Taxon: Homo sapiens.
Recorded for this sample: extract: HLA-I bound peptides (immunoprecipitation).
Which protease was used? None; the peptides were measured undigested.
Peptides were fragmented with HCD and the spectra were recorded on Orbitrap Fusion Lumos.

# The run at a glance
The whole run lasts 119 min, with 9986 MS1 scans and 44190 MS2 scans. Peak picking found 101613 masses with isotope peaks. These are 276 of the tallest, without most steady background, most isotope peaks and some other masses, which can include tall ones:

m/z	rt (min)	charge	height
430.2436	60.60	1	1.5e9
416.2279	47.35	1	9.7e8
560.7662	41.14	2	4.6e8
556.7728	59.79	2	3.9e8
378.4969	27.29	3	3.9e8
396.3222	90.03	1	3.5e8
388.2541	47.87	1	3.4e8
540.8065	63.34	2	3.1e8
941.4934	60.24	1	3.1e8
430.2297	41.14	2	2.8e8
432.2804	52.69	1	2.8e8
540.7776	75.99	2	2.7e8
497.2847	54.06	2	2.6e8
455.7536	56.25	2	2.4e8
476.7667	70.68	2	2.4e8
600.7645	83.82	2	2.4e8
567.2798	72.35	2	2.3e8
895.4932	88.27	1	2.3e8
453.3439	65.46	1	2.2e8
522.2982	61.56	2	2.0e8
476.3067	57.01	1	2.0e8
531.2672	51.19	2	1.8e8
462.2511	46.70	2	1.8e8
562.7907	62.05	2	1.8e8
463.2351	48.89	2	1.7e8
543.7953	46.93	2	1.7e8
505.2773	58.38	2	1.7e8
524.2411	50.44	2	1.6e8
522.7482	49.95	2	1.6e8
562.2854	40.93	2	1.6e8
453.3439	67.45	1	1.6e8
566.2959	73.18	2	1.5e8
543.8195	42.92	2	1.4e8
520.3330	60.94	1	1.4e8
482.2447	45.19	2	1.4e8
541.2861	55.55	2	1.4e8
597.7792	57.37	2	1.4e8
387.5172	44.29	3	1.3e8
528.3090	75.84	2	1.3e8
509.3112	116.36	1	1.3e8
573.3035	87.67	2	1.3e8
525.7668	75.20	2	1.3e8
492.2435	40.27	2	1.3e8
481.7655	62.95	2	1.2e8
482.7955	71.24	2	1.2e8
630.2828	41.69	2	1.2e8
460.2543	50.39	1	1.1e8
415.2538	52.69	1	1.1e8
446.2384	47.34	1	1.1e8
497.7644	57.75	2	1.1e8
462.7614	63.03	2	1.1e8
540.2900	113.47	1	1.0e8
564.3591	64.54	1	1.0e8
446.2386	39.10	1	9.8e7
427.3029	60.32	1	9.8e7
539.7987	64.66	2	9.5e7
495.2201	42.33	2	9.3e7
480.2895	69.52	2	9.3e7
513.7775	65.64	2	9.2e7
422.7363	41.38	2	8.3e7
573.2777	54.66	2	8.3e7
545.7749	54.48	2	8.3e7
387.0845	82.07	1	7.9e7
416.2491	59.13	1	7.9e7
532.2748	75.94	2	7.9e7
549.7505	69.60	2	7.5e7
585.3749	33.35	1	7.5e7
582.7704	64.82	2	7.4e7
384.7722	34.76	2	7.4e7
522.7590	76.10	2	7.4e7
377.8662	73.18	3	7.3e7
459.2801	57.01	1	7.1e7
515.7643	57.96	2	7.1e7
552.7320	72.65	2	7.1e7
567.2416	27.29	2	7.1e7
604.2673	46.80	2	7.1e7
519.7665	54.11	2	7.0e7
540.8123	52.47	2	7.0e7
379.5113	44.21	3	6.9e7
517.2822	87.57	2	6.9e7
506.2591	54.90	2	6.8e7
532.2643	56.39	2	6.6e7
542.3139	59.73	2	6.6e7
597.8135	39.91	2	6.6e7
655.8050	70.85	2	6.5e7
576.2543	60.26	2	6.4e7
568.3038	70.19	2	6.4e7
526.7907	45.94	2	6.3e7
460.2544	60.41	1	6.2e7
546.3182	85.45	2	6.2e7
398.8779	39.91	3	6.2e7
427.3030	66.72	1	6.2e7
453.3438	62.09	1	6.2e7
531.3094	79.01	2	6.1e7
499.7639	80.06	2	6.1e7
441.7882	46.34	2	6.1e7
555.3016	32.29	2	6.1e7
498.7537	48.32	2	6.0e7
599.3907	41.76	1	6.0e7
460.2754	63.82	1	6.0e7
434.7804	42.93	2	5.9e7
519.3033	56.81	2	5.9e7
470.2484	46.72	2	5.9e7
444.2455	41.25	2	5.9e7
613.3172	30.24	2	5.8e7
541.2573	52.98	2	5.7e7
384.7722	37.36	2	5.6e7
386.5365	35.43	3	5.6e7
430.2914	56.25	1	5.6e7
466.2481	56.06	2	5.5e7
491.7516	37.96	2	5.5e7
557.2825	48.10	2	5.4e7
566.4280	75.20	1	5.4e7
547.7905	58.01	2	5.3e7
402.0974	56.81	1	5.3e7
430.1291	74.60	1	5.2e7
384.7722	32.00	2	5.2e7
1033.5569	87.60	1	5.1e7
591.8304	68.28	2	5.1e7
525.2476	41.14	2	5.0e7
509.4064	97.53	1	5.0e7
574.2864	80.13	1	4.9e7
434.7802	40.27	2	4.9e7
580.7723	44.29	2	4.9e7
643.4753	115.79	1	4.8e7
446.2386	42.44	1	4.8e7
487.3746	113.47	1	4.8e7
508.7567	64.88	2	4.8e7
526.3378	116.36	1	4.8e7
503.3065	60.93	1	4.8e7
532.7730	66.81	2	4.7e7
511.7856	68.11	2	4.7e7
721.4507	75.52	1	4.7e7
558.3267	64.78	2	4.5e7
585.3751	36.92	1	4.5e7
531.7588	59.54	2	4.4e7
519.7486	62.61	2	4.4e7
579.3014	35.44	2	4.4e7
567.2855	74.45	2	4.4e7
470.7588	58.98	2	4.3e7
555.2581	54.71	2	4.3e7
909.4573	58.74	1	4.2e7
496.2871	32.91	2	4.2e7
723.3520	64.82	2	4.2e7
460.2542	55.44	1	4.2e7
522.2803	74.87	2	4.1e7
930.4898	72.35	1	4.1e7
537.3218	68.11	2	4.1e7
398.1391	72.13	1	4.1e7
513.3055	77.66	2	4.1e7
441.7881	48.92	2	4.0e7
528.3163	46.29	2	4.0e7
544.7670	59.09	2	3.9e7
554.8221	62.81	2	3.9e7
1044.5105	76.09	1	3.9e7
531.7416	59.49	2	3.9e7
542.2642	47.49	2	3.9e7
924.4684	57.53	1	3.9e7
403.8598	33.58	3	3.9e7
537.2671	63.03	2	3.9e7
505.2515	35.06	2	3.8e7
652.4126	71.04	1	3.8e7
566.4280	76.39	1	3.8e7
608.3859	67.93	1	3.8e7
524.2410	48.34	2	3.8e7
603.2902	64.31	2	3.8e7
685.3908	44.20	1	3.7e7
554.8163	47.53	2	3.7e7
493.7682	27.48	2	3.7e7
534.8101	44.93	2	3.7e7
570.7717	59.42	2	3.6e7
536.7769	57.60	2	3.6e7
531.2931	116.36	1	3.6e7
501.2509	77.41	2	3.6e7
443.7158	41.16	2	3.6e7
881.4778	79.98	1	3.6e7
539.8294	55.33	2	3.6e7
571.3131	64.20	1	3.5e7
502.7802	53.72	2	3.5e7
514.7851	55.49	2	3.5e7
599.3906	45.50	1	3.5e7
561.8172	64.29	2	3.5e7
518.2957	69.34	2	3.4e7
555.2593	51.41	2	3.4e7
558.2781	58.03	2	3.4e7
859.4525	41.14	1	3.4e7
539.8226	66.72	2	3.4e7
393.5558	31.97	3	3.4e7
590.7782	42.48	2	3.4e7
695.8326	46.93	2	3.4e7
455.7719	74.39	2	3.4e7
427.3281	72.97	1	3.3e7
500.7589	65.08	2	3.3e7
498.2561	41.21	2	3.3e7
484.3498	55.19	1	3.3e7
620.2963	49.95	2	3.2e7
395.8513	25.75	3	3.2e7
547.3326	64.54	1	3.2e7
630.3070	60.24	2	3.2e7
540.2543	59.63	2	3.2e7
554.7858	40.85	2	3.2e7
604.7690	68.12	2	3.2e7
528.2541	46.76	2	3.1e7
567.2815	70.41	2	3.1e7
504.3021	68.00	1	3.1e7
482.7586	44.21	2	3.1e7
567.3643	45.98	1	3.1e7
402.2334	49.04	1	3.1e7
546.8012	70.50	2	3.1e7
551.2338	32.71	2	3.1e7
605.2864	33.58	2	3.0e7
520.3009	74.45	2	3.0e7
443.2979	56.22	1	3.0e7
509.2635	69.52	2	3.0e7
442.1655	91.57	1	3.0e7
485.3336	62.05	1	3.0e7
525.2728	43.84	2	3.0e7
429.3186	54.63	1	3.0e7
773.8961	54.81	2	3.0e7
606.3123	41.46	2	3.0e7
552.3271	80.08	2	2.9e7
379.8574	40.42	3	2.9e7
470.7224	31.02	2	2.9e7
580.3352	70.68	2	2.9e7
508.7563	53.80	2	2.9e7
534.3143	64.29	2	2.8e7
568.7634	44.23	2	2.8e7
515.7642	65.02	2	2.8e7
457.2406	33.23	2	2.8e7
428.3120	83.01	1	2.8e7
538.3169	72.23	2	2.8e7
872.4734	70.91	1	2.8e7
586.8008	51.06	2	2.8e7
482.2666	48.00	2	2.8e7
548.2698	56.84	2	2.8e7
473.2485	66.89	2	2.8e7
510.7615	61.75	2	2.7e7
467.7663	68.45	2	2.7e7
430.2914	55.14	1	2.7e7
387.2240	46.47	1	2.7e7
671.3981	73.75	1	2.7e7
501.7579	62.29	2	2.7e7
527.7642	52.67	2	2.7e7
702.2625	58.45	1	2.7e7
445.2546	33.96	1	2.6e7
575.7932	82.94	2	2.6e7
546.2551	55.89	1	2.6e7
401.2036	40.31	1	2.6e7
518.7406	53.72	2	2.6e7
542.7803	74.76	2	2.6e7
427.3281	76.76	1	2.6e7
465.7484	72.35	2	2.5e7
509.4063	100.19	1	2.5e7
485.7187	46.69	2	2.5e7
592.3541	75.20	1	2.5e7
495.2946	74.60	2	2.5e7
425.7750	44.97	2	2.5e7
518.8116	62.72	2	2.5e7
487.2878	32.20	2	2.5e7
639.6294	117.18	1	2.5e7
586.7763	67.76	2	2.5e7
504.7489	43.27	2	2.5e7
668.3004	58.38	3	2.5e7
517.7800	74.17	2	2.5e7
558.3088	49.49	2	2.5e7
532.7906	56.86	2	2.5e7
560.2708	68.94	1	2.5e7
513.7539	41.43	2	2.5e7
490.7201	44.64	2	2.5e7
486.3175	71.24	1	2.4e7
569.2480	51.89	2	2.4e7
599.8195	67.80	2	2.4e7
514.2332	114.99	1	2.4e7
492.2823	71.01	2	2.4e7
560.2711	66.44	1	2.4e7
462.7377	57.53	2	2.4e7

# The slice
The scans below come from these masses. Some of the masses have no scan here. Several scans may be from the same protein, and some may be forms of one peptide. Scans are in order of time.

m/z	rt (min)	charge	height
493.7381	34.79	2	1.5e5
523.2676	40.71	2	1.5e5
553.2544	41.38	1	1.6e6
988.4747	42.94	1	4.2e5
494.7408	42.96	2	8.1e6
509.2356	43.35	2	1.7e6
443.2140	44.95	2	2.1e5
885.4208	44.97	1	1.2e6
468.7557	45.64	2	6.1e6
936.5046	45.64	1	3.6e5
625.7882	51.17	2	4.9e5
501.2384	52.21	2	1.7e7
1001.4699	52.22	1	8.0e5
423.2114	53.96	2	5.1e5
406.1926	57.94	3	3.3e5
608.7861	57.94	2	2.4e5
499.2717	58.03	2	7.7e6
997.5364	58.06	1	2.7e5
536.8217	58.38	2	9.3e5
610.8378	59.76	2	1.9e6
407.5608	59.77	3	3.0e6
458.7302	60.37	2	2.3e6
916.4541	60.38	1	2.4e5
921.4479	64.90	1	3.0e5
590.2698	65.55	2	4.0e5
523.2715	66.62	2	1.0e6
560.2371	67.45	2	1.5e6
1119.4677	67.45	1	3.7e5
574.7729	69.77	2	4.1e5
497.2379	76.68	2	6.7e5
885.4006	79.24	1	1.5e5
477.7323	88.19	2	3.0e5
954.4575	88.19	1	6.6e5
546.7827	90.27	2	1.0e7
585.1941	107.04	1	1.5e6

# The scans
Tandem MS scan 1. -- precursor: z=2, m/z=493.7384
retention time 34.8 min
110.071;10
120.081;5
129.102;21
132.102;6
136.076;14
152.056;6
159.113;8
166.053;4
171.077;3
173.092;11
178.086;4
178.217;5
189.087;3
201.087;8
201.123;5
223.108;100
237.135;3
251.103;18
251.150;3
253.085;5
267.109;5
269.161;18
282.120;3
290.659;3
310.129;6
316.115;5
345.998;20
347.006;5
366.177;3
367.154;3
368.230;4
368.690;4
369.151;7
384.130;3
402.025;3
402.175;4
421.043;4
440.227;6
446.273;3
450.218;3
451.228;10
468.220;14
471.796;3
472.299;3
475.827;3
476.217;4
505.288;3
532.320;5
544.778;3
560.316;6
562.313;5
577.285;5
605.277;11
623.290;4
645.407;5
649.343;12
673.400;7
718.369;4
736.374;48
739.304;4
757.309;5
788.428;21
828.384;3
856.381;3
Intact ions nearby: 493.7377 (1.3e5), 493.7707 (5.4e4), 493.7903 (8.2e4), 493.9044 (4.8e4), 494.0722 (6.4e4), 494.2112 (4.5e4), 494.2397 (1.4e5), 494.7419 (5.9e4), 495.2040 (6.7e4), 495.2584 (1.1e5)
Marked peaks: 110.071 is immonium H, 132.102 is y1, 136.076 is immonium Y, 223.108 is a2, 237.135 is internal HV, 251.103 is b2, 251.150 is y2-H2O, 269.161 is y2, 282.120 is internal SGH, 310.129 is b6 2+, 368.230 is y3, 368.690 is y7 2+, 369.151 is internal SSGH, 450.218 is y8 2+, 505.288 is y4, 562.313 is y5, 649.343 is y6, 718.369 is y7-H2O, 736.374 is y7
Peptide: SYSSGHVHL (prob. 99%)

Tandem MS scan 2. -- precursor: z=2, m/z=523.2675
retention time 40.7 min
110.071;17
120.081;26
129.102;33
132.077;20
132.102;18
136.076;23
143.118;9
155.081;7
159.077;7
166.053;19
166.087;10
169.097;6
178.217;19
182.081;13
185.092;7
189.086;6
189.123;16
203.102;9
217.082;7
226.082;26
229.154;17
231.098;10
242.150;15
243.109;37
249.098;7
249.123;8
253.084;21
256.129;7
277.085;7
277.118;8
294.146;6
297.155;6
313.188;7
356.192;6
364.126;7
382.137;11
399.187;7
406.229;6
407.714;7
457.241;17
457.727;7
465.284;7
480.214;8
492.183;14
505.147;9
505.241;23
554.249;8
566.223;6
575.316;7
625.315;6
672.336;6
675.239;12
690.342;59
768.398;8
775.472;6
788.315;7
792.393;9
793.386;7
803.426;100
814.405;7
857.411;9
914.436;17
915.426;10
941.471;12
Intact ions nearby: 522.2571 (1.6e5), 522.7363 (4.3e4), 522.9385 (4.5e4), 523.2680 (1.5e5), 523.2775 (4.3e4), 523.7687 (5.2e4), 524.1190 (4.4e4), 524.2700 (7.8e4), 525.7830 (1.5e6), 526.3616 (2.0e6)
Marked peaks: 132.102 is y1, 189.123 is y2, 226.082 is b2-NH3, 243.109 is b2, 356.192 is b3, 457.241 is y8-H2O 2+, 575.316 is y5, 672.336 is y6-H2O, 690.342 is y6, 803.426 is y7, 857.411 is b7, 914.436 is b8
Peptide: NQIDRETGI (prob. 90%)

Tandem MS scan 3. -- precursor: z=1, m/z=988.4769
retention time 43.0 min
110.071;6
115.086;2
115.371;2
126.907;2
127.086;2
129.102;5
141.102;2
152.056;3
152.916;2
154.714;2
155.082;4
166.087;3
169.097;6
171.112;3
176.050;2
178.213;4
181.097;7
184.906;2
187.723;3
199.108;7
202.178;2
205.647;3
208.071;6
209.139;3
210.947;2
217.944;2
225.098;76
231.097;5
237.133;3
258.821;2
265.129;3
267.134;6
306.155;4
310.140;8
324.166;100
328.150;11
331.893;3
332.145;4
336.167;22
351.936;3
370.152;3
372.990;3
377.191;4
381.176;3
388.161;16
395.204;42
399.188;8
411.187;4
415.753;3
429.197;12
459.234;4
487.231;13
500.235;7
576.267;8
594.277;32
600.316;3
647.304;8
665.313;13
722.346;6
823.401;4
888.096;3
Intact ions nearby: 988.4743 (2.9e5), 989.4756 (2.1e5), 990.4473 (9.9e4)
Marked peaks: 110.071 is immonium H, 141.102 is internal AP-CO, 166.087 is y1, 169.097 is internal AP, 171.112 is internal VA, 181.097 is internal PT-H2O, 199.108 is internal PT, 209.139 is internal HV-CO, 225.098 is b2, 231.097 is internal TE, 237.133 is internal HV, 267.134 is y2, 310.140 is internal PTE-H2O, 324.166 is b3, 328.150 is internal PTE, 332.145 is internal TET, 377.191 is b4-H2O, 395.204 is b4, 399.188 is internal APTE, 429.197 is internal PTET, 576.267 is y5-H2O, 594.277 is y5, 647.304 is y6-H2O, 665.313 is y6, 722.346 is b7, 823.401 is b8
Peptide: SHVAPTETF (prob. 99%)

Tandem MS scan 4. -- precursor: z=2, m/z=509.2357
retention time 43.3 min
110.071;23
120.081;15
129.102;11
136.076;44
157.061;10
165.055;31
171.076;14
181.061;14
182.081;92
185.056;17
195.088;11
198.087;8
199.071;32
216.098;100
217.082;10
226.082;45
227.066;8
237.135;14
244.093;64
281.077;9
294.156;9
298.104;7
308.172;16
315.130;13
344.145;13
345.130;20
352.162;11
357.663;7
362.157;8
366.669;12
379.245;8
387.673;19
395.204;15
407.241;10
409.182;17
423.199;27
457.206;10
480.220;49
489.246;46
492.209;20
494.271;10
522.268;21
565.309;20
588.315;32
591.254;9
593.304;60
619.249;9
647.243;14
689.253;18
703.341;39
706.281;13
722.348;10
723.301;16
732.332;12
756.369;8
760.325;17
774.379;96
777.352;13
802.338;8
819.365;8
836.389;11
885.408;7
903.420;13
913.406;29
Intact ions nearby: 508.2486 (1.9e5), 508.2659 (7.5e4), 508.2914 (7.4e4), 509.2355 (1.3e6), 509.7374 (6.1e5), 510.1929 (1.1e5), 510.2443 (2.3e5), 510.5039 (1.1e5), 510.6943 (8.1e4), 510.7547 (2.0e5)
Marked peaks: 110.071 is immonium H, 136.076 is immonium Y, 182.081 is y1, 195.088 is internal HG, 216.098 is a2, 226.082 is b2-H2O, 227.066 is b2-NH3, 237.135 is internal VH, 244.093 is b2, 294.156 is internal VHG, 298.104 is b3-NH3, 308.172 is internal HGI, 315.130 is b3, 352.162 is internal DVH, 362.157 is b7 2+, 407.241 is internal VHGI, 409.182 is internal DVHG, 423.199 is internal ADVH, 489.246 is y4, 588.315 is y5, 703.341 is y6, 706.281 is b7-NH3, 723.301 is b7, 756.369 is y7-H2O, 774.379 is y7, 819.365 is b8-NH3, 836.389 is b8, 885.408 is y8-H2O, 903.420 is y8
Peptide: NEADVHGIY (prob. 99%)

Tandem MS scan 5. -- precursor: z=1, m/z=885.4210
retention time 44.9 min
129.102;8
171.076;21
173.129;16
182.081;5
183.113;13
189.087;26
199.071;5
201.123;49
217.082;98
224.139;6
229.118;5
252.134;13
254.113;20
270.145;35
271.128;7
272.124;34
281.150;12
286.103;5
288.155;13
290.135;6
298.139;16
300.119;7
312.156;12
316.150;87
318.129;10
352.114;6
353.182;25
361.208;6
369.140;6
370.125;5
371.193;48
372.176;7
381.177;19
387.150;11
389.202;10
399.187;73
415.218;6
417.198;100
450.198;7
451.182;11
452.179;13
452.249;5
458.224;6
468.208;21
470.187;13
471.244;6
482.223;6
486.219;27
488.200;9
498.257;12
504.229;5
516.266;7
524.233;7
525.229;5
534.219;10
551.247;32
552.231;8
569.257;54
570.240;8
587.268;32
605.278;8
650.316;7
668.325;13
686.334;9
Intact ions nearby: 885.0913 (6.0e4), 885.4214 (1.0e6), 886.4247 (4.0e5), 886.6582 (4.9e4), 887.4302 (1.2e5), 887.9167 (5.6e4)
Marked peaks: 173.129 is internal VT-CO, 182.081 is y1, 183.113 is internal VT-H2O, 189.087 is a2, 201.123 is internal VT, 217.082 is b2, 229.118 is internal EV, 272.124 is internal TST-H2O, 281.150 is y2, 288.155 is a3, 290.135 is internal TST, 316.150 is b3, 389.202 is a4, 399.187 is b4-H2O, 417.198 is b4, 486.219 is b5-H2O, 504.229 is b5, 587.268 is b6-H2O, 605.278 is b6, 686.334 is b7-H2O
Peptide: SEVTSTVY (prob. 99%)

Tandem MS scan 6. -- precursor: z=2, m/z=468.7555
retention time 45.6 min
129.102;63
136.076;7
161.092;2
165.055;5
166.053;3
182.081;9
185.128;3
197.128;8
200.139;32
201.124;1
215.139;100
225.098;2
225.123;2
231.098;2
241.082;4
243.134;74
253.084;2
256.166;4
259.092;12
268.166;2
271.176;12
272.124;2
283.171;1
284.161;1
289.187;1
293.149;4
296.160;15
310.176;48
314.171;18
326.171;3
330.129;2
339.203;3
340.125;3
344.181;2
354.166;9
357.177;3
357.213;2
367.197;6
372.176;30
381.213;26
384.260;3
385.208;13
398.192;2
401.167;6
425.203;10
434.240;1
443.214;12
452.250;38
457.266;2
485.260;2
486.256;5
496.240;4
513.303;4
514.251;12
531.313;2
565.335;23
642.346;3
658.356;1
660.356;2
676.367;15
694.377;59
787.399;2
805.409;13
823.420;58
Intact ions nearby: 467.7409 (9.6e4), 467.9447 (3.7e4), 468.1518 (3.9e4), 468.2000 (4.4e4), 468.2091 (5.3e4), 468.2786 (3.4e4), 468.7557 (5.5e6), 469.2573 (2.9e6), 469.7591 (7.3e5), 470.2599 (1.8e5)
Marked peaks: 136.076 is immonium Y, 182.081 is y1, 185.128 is internal IA, 200.139 is internal AK, 215.139 is a2, 225.123 is b2-H2O, 231.098 is internal EE-CO, 241.082 is internal EE-H2O, 243.134 is b2, 256.166 is internal IAA, 259.092 is internal EE, 271.176 is internal AAK, 283.171 is y5 2+, 293.149 is y2-NH3, 296.160 is internal EIA-H2O, 310.176 is y2, 314.171 is internal EIA, 344.181 is a3, 354.166 is b3-H2O, 372.176 is b3, 381.213 is y3, 384.260 is internal IAAK, 385.208 is internal EIAA, 434.240 is y4-H2O, 443.214 is internal EEIA, 452.250 is y4, 457.266 is a4, 485.260 is b4, 565.335 is y5, 676.367 is y6-H2O, 694.377 is y6, 805.409 is y7-H2O, 823.420 is y7
Peptide: IEEIAAKY (prob. 90%); or LEEIAAKY (prob. 10%)

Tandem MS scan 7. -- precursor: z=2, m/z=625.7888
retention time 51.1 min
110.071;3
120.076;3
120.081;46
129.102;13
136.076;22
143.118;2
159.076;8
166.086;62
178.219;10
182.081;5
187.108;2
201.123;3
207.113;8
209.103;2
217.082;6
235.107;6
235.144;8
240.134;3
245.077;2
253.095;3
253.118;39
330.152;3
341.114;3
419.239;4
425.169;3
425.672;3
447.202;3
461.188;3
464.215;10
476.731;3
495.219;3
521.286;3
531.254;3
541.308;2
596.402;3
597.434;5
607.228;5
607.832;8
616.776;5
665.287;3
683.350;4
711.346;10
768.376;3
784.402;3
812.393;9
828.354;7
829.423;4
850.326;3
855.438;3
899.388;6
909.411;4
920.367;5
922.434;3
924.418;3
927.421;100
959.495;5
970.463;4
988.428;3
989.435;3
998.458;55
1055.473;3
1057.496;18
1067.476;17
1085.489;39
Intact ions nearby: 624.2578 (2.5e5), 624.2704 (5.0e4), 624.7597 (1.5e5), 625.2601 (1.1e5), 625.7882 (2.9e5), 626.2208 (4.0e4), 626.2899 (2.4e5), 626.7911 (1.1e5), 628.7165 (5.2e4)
Marked peaks: 120.081 is immonium F, 136.076 is immonium Y, 159.076 is internal AS, 166.086 is y1, 217.082 is internal TD, 235.107 is y2-H2O, 235.144 is a2, 253.118 is y2, 419.239 is b3, 464.215 is b7 2+, 531.254 is b4-NH3, 683.350 is a5, 711.346 is b5, 784.402 is a6, 812.393 is b6, 909.411 is b7-H2O, 927.421 is b7, 970.463 is a8, 988.428 is y8, 989.435 is y8 13C, 998.458 is b8, 1057.496 is a9, 1067.476 is b9-H2O, 1085.489 is b9
Peptide: VYREYTDASF (prob. 99%)

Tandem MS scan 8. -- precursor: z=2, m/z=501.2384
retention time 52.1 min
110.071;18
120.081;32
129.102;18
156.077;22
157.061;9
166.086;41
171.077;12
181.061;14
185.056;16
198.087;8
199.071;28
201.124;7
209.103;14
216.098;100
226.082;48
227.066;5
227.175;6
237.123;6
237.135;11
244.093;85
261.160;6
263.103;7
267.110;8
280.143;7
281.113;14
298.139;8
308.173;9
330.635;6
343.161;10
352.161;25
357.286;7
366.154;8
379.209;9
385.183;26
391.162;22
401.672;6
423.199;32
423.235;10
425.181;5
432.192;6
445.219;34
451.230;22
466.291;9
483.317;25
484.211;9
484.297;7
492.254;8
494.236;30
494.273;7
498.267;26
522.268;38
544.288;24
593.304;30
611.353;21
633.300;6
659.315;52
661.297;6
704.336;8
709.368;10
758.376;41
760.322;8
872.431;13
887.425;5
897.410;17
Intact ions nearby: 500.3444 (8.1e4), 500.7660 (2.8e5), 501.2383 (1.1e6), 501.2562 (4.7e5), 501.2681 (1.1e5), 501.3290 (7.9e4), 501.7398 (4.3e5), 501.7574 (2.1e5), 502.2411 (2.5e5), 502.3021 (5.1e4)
Marked peaks: 110.071 is immonium H, 120.081 is immonium F, 166.086 is y1, 209.103 is internal HA, 216.098 is a2, 226.082 is b2-H2O, 227.066 is b2-NH3, 237.123 is y2, 237.135 is internal VH, 244.093 is b2, 280.143 is internal HAA, 308.173 is internal VHA, 343.161 is b3, 352.161 is internal DVH, 379.209 is internal VHAA, 423.199 is internal DVHA, 445.219 is y4, 451.230 is internal VDVH, 544.288 is y5, 659.315 is y6, 758.376 is y7, 887.425 is y8
Peptide: NEVDVHAAF (prob. 99%)

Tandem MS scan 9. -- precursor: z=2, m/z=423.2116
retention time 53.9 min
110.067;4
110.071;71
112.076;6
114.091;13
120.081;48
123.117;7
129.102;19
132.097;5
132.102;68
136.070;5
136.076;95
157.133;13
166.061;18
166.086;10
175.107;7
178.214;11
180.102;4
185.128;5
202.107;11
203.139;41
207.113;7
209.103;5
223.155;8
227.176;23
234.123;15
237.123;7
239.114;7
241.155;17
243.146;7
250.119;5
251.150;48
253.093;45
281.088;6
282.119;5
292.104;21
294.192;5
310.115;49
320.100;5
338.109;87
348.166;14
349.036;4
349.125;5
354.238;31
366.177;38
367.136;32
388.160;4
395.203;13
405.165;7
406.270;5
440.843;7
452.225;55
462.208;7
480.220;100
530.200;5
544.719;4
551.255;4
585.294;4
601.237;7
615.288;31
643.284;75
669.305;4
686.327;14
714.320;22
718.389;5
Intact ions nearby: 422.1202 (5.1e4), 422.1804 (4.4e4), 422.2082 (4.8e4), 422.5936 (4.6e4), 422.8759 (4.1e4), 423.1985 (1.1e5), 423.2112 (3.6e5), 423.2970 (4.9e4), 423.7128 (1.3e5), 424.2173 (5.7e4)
Marked peaks: 110.071 is immonium H, 114.091 is y1-H2O, 132.102 is y1, 136.076 is immonium Y, 185.128 is y2-H2O, 203.139 is y2, 253.093 is b2, 282.119 is a3, 292.104 is b3-H2O, 310.115 is b3, 349.125 is b4-H2O, 367.136 is b4, 452.225 is a5, 462.208 is b5-H2O, 480.220 is b5, 615.288 is a6, 643.284 is b6, 686.327 is a7, 714.320 is b7
Peptide: HDGGIYAI (prob. 99%)

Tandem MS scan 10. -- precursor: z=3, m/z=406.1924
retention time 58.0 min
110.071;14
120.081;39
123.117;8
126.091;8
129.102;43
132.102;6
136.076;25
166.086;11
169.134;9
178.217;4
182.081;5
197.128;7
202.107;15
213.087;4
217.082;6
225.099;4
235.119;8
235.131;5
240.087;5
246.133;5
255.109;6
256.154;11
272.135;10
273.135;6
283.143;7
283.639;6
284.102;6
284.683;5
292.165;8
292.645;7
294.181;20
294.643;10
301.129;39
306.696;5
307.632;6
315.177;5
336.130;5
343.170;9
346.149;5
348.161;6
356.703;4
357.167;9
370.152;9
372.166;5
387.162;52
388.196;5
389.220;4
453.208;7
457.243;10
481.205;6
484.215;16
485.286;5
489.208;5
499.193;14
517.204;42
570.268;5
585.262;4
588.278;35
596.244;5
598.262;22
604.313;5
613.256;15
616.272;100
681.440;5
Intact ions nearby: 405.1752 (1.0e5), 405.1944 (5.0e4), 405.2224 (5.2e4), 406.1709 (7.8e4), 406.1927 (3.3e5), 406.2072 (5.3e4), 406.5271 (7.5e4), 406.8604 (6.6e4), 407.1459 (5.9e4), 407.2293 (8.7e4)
Marked peaks: 120.081 is immonium F, 136.076 is immonium Y, 166.086 is y1, 255.109 is b2-NH3, 272.135 is b2, 294.181 is y2, 387.162 is b3, 457.243 is y3, 484.215 is b4, 585.262 is a5, 604.313 is y4, 613.256 is b5
Peptide: DRDPEFYKF (prob. 99%)

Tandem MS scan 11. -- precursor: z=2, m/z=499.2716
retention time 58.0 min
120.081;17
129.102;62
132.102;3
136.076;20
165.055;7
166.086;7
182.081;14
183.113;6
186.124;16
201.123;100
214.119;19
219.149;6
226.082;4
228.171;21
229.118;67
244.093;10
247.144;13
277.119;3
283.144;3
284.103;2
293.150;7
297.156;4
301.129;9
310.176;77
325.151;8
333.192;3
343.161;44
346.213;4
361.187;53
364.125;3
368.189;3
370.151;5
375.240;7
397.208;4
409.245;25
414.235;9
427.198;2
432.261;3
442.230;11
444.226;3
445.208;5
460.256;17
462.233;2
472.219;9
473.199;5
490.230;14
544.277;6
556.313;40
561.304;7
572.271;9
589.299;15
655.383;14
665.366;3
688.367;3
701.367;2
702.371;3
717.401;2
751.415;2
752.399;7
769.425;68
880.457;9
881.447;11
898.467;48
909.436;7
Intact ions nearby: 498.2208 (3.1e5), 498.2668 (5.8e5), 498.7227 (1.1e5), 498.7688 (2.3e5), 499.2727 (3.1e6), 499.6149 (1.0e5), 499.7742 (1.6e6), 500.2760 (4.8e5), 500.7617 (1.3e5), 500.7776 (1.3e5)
Marked peaks: 120.081 is immonium F, 136.076 is immonium Y, 182.081 is y1, 186.124 is internal NV-CO, 201.123 is a2, 214.119 is internal NV, 219.149 is internal VF-CO, 226.082 is internal EN-H2O, 228.171 is internal VK, 229.118 is b2, 244.093 is internal EN, 247.144 is internal VF, 293.150 is y2-NH3, 310.176 is y2, 325.151 is b3-H2O, 343.161 is b3, 346.213 is internal VFV, 361.187 is internal NVF, 375.240 is internal FVK, 409.245 is y3, 414.235 is a4, 442.230 is b4, 460.256 is internal NVFV, 490.230 is internal ENVF, 556.313 is y4, 561.304 is a5, 572.271 is b5-NH3, 589.299 is b5, 655.383 is y5, 688.367 is b6, 752.399 is y6-NH3, 769.425 is y6, 880.457 is y7-H2O, 881.447 is y7-NH3, 898.467 is y7
Peptide: VENVFVKY (prob. 99%)

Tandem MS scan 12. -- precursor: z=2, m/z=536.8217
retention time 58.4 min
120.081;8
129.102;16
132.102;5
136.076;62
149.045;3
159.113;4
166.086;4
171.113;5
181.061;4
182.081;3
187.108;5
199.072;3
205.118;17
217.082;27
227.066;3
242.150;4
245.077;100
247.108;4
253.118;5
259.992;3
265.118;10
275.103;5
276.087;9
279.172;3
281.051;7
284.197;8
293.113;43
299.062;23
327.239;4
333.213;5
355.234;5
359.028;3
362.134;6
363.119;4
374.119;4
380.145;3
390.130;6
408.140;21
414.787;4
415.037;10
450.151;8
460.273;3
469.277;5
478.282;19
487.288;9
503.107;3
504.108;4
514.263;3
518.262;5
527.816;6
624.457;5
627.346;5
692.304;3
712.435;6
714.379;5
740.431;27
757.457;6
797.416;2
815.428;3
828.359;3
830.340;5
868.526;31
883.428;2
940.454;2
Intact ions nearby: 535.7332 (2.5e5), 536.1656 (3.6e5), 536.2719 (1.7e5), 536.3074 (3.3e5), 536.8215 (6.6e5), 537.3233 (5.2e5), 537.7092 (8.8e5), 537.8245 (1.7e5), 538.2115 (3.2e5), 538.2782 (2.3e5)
Marked peaks: 187.108 is y2-H2O, 205.118 is y2, 217.082 is a2, 227.066 is b2-H2O, 245.077 is b2, 333.213 is y3, 414.787 is y7 2+, 469.277 is b8-H2O 2+, 478.282 is b8 2+, 514.263 is b4, 527.816 is precursor-H2O 2+, 627.346 is b5, 712.435 is a6, 740.431 is b6, 868.526 is b7
Peptide: DEIRLLKSV (prob. 99%)

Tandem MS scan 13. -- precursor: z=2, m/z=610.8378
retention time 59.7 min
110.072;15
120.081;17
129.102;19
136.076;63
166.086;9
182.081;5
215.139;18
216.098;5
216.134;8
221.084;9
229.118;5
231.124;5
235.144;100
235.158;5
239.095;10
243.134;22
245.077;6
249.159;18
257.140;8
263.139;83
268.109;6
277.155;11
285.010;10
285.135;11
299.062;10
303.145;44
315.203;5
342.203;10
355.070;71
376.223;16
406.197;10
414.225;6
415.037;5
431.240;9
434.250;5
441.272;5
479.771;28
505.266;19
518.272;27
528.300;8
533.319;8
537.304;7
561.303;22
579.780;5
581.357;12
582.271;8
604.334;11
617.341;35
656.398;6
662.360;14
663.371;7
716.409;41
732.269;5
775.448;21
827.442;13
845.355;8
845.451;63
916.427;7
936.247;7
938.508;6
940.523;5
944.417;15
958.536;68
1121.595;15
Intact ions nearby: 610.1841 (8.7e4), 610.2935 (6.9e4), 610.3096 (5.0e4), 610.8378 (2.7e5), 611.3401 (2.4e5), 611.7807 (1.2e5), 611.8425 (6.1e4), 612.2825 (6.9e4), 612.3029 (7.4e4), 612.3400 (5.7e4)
Marked peaks: 110.072 is immonium H, 120.081 is immonium F, 136.076 is immonium Y, 166.086 is y1, 215.139 is internal LE-CO, 216.134 is internal SK, 229.118 is internal EV, 235.144 is a2, 243.134 is internal LE, 249.159 is internal YL-CO, 263.139 is b2, 277.155 is internal YL, 285.135 is y2-H2O, 303.145 is y2, 315.203 is internal VSK, 342.203 is internal LEV, 376.223 is b3, 406.197 is internal YLE, 414.225 is y7-H2O 2+, 431.240 is y3, 441.272 is internal LEVV, 479.771 is y8 2+, 505.266 is b4, 518.272 is y4, 528.300 is b9 2+, 561.303 is y9 2+, 604.334 is b5, 617.341 is y5, 716.409 is y6, 827.442 is y7-H2O, 845.451 is y7, 940.523 is y8-H2O, 958.536 is y8, 1121.595 is y9
Peptide: VYLEVVSKHF (prob. 99%)

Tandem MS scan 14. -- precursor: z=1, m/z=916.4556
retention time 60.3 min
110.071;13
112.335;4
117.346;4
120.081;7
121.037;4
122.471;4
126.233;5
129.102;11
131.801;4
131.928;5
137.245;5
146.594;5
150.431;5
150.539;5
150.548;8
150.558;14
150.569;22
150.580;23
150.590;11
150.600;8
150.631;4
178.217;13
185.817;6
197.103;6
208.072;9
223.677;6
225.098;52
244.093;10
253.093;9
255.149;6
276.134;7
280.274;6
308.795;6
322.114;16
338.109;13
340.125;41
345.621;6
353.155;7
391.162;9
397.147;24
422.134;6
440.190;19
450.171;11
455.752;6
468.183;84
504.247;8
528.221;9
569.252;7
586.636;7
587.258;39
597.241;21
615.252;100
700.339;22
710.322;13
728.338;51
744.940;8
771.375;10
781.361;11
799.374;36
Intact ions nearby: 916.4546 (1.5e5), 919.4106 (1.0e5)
Marked peaks: 110.071 is immonium H, 120.081 is immonium F, 197.103 is a2, 225.098 is b2, 244.093 is internal DGA, 253.093 is internal HD, 276.134 is internal GAF, 340.125 is b3, 391.162 is internal DGAF, 397.147 is b4, 440.190 is a5, 450.171 is b5-H2O, 468.183 is b5, 587.258 is a6, 597.241 is b6-H2O, 615.252 is b6, 700.339 is a7, 710.322 is b7-H2O, 728.338 is b7, 771.375 is a8, 781.361 is b8-H2O, 799.374 is b8
Peptide: SHDGAFLAV (prob. 99%)

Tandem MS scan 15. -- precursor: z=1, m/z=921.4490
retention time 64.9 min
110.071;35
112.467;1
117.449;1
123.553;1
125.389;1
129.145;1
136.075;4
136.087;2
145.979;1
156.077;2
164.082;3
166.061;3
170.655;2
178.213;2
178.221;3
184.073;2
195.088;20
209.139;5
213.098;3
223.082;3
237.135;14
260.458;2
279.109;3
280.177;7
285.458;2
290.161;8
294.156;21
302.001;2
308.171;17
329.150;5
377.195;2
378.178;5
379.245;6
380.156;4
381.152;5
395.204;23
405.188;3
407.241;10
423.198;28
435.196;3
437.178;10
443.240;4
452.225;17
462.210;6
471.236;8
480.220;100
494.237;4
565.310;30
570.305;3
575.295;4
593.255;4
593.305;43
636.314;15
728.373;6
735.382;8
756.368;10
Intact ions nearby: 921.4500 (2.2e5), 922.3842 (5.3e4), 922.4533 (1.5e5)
Marked peaks: 110.071 is immonium H, 136.075 is immonium Y, 195.088 is internal HG, 209.139 is internal VH-CO, 237.135 is internal VH, 294.156 is internal VHG, 308.171 is internal HGI, 329.150 is y2, 395.204 is a4, 405.188 is b4-H2O, 407.241 is internal VHGI, 423.198 is b4, 452.225 is a5, 462.210 is b5-H2O, 471.236 is internal HGIY, 480.220 is b5, 565.310 is a6, 575.295 is b6-H2O, 593.305 is b6, 636.314 is y5, 728.373 is a7, 735.382 is y6, 756.368 is b7
Peptide: ADVHGIYF (prob. 99%)

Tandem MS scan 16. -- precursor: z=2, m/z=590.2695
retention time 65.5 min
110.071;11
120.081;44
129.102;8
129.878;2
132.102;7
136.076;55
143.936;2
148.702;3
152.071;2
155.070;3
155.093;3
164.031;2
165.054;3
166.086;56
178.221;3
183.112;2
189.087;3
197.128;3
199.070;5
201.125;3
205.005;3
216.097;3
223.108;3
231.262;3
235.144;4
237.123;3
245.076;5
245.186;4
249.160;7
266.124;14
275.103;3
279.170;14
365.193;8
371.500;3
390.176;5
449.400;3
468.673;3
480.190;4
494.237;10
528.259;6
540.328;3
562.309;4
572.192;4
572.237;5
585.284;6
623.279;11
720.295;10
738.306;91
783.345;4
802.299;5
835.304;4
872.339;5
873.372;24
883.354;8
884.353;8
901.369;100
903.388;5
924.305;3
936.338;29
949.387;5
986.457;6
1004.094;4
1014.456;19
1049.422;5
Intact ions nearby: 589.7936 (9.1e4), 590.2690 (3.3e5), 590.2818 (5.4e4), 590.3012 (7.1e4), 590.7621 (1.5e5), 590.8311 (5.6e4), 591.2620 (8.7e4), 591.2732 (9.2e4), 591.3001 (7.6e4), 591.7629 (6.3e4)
Marked peaks: 110.071 is immonium H, 120.081 is immonium F, 136.076 is immonium Y, 166.086 is y1, 245.076 is internal ED, 266.124 is b2, 279.170 is y2, 365.193 is b3, 494.237 is b4, 623.279 is b5, 720.295 is b6-H2O, 738.306 is b6, 873.372 is a7, 883.354 is b7-H2O, 884.353 is b7-H2O 13C, 901.369 is b7, 986.457 is a8, 1014.456 is b8
Peptide: HQVEEDYLF (prob. 99%)

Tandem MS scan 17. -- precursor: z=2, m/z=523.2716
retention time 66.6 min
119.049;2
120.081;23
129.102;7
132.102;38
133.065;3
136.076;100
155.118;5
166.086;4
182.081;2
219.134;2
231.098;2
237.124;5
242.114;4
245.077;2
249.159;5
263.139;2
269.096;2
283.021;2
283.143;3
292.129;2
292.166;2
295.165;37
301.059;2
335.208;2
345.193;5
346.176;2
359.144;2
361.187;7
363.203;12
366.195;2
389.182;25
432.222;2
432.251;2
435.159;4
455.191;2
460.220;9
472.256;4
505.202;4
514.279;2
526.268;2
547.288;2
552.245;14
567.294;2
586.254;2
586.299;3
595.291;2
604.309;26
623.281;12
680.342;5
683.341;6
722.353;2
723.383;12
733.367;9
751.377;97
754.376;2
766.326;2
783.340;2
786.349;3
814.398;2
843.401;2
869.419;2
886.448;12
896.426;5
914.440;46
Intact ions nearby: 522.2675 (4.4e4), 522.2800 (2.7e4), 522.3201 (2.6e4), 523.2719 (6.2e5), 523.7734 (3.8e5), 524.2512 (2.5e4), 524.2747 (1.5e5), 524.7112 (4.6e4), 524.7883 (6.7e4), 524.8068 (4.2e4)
Marked peaks: 120.081 is immonium F, 132.102 is y1, 136.076 is immonium Y, 242.114 is internal PSG, 292.129 is internal SGF, 292.166 is b2, 295.165 is y2, 335.208 is a3, 345.193 is b3-H2O, 346.176 is b3-NH3, 363.203 is b3, 389.182 is internal PSGF, 455.191 is internal SGFY, 547.288 is b5, 552.245 is internal PSGFY, 586.299 is b6-H2O, 604.309 is b6, 683.341 is y6, 723.383 is a7, 733.367 is b7-H2O, 751.377 is b7, 754.376 is y7, 886.448 is a8, 896.426 is b8-H2O, 914.440 is b8
Peptide: KYAPSGFYI (prob. 99%)

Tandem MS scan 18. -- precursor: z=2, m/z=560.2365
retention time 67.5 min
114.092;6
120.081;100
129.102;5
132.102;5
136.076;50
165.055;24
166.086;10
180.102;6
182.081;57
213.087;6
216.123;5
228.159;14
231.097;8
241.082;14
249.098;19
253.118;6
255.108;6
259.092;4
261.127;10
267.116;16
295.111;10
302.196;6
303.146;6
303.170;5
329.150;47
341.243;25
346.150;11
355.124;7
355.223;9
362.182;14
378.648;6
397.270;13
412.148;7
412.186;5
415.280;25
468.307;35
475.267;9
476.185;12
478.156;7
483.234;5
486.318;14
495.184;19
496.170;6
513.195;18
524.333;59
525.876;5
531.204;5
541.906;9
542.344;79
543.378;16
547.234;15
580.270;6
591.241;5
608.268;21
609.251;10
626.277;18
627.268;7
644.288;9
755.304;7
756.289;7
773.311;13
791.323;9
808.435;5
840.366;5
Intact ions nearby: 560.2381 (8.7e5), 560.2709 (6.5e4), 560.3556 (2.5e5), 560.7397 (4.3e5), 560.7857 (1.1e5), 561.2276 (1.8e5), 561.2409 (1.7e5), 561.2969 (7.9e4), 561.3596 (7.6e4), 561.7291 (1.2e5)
Marked peaks: 120.081 is immonium F, 136.076 is immonium Y, 182.081 is y1, 231.097 is a2, 241.082 is b2-H2O, 259.092 is b2, 329.150 is y2, 355.124 is b3-H2O, 412.148 is b4-H2O, 412.186 is y3-CH4SO, 476.185 is y3, 513.195 is b5-H2O, 531.204 is b5, 626.277 is b6-H2O, 627.268 is b6-NH3, 644.288 is b6, 773.311 is b7-H2O, 791.323 is b7
Peptide: EENGTIM[Oxidation]FY (prob. 99%)

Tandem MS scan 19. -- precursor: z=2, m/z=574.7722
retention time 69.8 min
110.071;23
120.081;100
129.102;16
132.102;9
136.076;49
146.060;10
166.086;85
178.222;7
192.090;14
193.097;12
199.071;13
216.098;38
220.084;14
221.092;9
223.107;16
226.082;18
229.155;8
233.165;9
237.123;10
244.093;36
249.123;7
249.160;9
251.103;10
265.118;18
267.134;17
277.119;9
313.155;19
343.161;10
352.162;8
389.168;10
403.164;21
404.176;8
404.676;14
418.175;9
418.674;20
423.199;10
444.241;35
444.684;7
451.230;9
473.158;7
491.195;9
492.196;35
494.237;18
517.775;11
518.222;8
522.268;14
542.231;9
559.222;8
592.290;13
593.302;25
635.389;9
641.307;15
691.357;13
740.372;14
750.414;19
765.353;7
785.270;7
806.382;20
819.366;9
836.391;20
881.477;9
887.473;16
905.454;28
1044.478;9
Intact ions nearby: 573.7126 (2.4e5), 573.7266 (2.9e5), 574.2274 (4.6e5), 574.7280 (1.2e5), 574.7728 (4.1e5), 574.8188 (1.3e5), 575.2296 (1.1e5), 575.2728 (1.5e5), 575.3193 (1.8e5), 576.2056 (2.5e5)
Against scan 8, this peptide measures about 147.07 Da heavier. Shared peaks include scan 8's b2, b3 and y1. Shifted by that mass: scan 8's y4 to 592.290 (y5 here), y5 to 691.357 (y6 here), y6 to 806.382 (y7 here), y7 to 905.454 (y8 here).
Marked peaks: 110.071 is immonium H, 120.081 is immonium F, 166.086 is y1, 216.098 is a2, 226.082 is b2-H2O, 244.093 is b2, 313.155 is y2, 343.161 is b3, 352.162 is internal DVH, 423.199 is internal DVHA, 451.230 is internal VDVH, 592.290 is y5, 691.357 is y6, 765.353 is b7, 806.382 is y7, 819.366 is b8-NH3, 836.391 is b8, 905.454 is y8
Peptide: NEVDVHAAFF (prob. 99%)

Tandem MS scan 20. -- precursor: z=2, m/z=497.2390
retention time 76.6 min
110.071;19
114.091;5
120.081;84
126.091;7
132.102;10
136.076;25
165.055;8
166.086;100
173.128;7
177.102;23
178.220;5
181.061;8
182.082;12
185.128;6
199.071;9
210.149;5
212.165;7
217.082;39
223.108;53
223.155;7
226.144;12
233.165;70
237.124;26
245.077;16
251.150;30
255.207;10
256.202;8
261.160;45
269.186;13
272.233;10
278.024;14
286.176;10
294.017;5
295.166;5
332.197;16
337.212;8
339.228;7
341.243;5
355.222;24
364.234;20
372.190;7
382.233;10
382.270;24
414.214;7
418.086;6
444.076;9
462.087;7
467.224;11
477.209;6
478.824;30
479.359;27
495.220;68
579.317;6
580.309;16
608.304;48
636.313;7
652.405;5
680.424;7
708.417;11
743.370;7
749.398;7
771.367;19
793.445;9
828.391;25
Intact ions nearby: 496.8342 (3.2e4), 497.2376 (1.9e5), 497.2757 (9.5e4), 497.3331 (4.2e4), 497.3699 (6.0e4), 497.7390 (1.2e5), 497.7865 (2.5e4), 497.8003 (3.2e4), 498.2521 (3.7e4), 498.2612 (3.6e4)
Marked peaks: 110.071 is immonium H, 120.081 is immonium F, 136.076 is immonium Y, 166.086 is y1, 217.082 is a2, 223.108 is y2, 223.155 is internal IH-CO, 245.077 is b2, 251.150 is internal IH, 364.234 is internal IHL, 414.214 is internal HLY, 467.224 is a4, 477.209 is b4-H2O, 495.220 is b4, 580.309 is a5, 608.304 is b5, 636.313 is y5, 743.370 is a6, 749.398 is y6, 771.367 is b6, 828.391 is b7
Peptide: DEIHLYGF (prob. 99%)

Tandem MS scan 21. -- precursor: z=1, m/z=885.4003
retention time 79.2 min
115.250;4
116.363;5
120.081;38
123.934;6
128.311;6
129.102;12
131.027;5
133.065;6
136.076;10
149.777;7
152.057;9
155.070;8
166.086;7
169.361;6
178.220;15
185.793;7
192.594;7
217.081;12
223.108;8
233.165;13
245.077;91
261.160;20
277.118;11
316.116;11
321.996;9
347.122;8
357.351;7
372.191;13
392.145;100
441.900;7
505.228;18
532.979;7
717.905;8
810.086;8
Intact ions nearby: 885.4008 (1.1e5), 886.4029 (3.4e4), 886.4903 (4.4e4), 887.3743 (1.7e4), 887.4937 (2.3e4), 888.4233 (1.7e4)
Marked peaks: 120.081 is immonium F, 166.086 is y1, 217.081 is a2, 223.108 is y2, 233.165 is internal FL-CO, 245.077 is b2, 261.160 is internal FL, 277.118 is internal EF, 392.145 is b3, 505.228 is b4
Peptide: DEFLASGF (prob. 90%); or FDEIASGF (prob. 5%)

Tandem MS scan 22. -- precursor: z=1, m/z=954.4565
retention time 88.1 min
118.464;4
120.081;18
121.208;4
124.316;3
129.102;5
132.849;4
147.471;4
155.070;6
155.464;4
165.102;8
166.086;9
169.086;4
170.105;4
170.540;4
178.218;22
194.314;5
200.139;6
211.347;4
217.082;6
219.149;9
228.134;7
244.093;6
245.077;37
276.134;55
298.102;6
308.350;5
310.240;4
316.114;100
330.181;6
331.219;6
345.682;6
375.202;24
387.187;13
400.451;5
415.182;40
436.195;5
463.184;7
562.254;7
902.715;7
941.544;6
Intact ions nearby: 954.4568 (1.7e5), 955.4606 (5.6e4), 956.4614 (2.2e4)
Marked peaks: 120.081 is immonium F, 166.086 is y1, 200.139 is internal QV-CO, 217.082 is a2, 228.134 is internal QV, 245.077 is b2, 276.134 is internal FQ, 316.114 is b3, 375.202 is y3-H2O, 387.187 is a4, 415.182 is b4, 562.254 is b5
Peptide: DEAVFQVF (prob. 99%)

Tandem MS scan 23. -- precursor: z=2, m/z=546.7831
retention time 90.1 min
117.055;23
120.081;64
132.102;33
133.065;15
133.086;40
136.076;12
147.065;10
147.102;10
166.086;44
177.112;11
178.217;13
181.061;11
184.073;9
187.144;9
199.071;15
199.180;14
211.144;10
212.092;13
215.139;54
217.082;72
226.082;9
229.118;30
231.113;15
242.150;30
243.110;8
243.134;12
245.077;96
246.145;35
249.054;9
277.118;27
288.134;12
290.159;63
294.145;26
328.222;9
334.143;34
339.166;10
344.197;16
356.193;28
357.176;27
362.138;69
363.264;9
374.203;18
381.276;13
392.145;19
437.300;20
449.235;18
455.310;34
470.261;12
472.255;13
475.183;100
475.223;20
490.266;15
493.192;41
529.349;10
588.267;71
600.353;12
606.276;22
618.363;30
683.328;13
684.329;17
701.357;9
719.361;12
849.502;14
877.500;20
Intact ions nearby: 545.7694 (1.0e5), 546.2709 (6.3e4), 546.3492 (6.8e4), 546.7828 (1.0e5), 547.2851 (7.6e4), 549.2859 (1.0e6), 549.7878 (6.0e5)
Marked peaks: 120.081 is immonium F, 132.102 is y1, 187.144 is internal TI-CO, 215.139 is internal TI, 217.082 is a2, 229.118 is y2-NH3, 242.150 is internal IQ, 243.110 is internal QN, 245.077 is b2, 246.145 is y2, 277.118 is internal EF, 328.222 is internal TII, 356.193 is y3-H2O, 357.176 is y3-NH3, 374.203 is y3, 392.145 is b3, 470.261 is y4-NH3, 475.183 is b4-H2O, 493.192 is b4, 588.267 is b5-H2O, 606.276 is b5, 701.357 is b6-H2O, 719.361 is b6
Peptide: DEFTIIQNL (prob. 99%)

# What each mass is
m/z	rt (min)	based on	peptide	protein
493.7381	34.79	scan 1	SYSSGHVHL	C5
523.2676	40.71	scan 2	NQIDRETGI	NAV1
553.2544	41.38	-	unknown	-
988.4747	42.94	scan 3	SHVAPTETF	CP
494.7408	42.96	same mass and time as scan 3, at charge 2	SHVAPTETF	CP
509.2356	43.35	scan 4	NEADVHGIY	CP
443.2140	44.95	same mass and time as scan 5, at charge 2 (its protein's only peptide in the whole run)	SEVTSTVY	SLC39A6 (rests on one peptide)
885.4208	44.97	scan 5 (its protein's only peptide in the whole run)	SEVTSTVY	SLC39A6 (rests on one peptide)
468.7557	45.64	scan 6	IEEIAAKY	C5 (or a close relative)
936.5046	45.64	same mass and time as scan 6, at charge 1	IEEIAAKY	C5 (or a close relative)
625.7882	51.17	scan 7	VYREYTDASF	CP
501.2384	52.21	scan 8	NEVDVHAAF	CP
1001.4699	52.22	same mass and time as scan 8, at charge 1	NEVDVHAAF	CP
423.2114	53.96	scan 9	HDGGIYAI	WDR1
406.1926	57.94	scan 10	DRDPEFYKF	NOC2L
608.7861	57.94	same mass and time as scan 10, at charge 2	DRDPEFYKF	NOC2L
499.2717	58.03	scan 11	VENVFVKY	C5
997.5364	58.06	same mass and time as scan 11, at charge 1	VENVFVKY	C5
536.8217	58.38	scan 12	DEIRLLKSV	SRPK1
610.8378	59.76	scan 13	VYLEVVSKHF	C5
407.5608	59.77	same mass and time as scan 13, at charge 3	VYLEVVSKHF	C5
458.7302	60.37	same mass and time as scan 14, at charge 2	SHDGAFLAV	WDR1
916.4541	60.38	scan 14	SHDGAFLAV	WDR1
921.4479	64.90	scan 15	ADVHGIYF	CP
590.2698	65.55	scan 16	HQVEEDYLF	THADA
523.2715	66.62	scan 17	KYAPSGFYI	WDR1
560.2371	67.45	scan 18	EENGTIM[Oxidation]FY	C1R
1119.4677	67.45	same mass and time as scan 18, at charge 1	EENGTIM[Oxidation]FY	C1R
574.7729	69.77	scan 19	NEVDVHAAFF	CP
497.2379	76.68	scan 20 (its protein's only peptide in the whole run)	DEIHLYGF	ST8SIA4 (rests on one peptide)
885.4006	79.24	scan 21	DEFLASGF	NOC2L
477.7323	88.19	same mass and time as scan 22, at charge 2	DEAVFQVF	NAV1
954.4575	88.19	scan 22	DEAVFQVF	NAV1
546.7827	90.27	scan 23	DEFTIIQNL	C1R
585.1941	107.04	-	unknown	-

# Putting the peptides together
- Scans 1, 6, 11 and 13: 4 peptides of Complement C5 (C5, P01031). These scans cover residues 65-73, 102-111, 683-690 and 1570-1577 of its 1676 residues. 1 of the peptides could also come from a close relative.
- Scans 2 and 22: 2 peptides of Neuron navigator 1 (NAV1, Q8NEY1). These scans cover residues 1459-1466 and 1610-1618 of its 1877 residues.
- Scans 3, 4, 7, 8, 15 and 19: 6 peptides of Ceruloplasmin (CP, P00450). These scans cover residues 290-299, 424-433, 507-515 and 651-660 of its 1065 residues.
- Scans 9, 14 and 17: 3 peptides of WD repeat-containing protein 1 (WDR1, O75083). These scans cover residues 65-73, 233-240 and 498-506 of its 606 residues.
- Scans 10 and 21: 2 peptides of Nucleolar complex protein 2 homolog (NOC2L, Q9Y3T9). These scans cover residues 17-24 and 78-86 of its 749 residues.
- Scans 18 and 23: 2 peptides of Complement C1r subcomponent (C1R, P00736). These scans cover residues 123-131 and 316-324 of its 705 residues.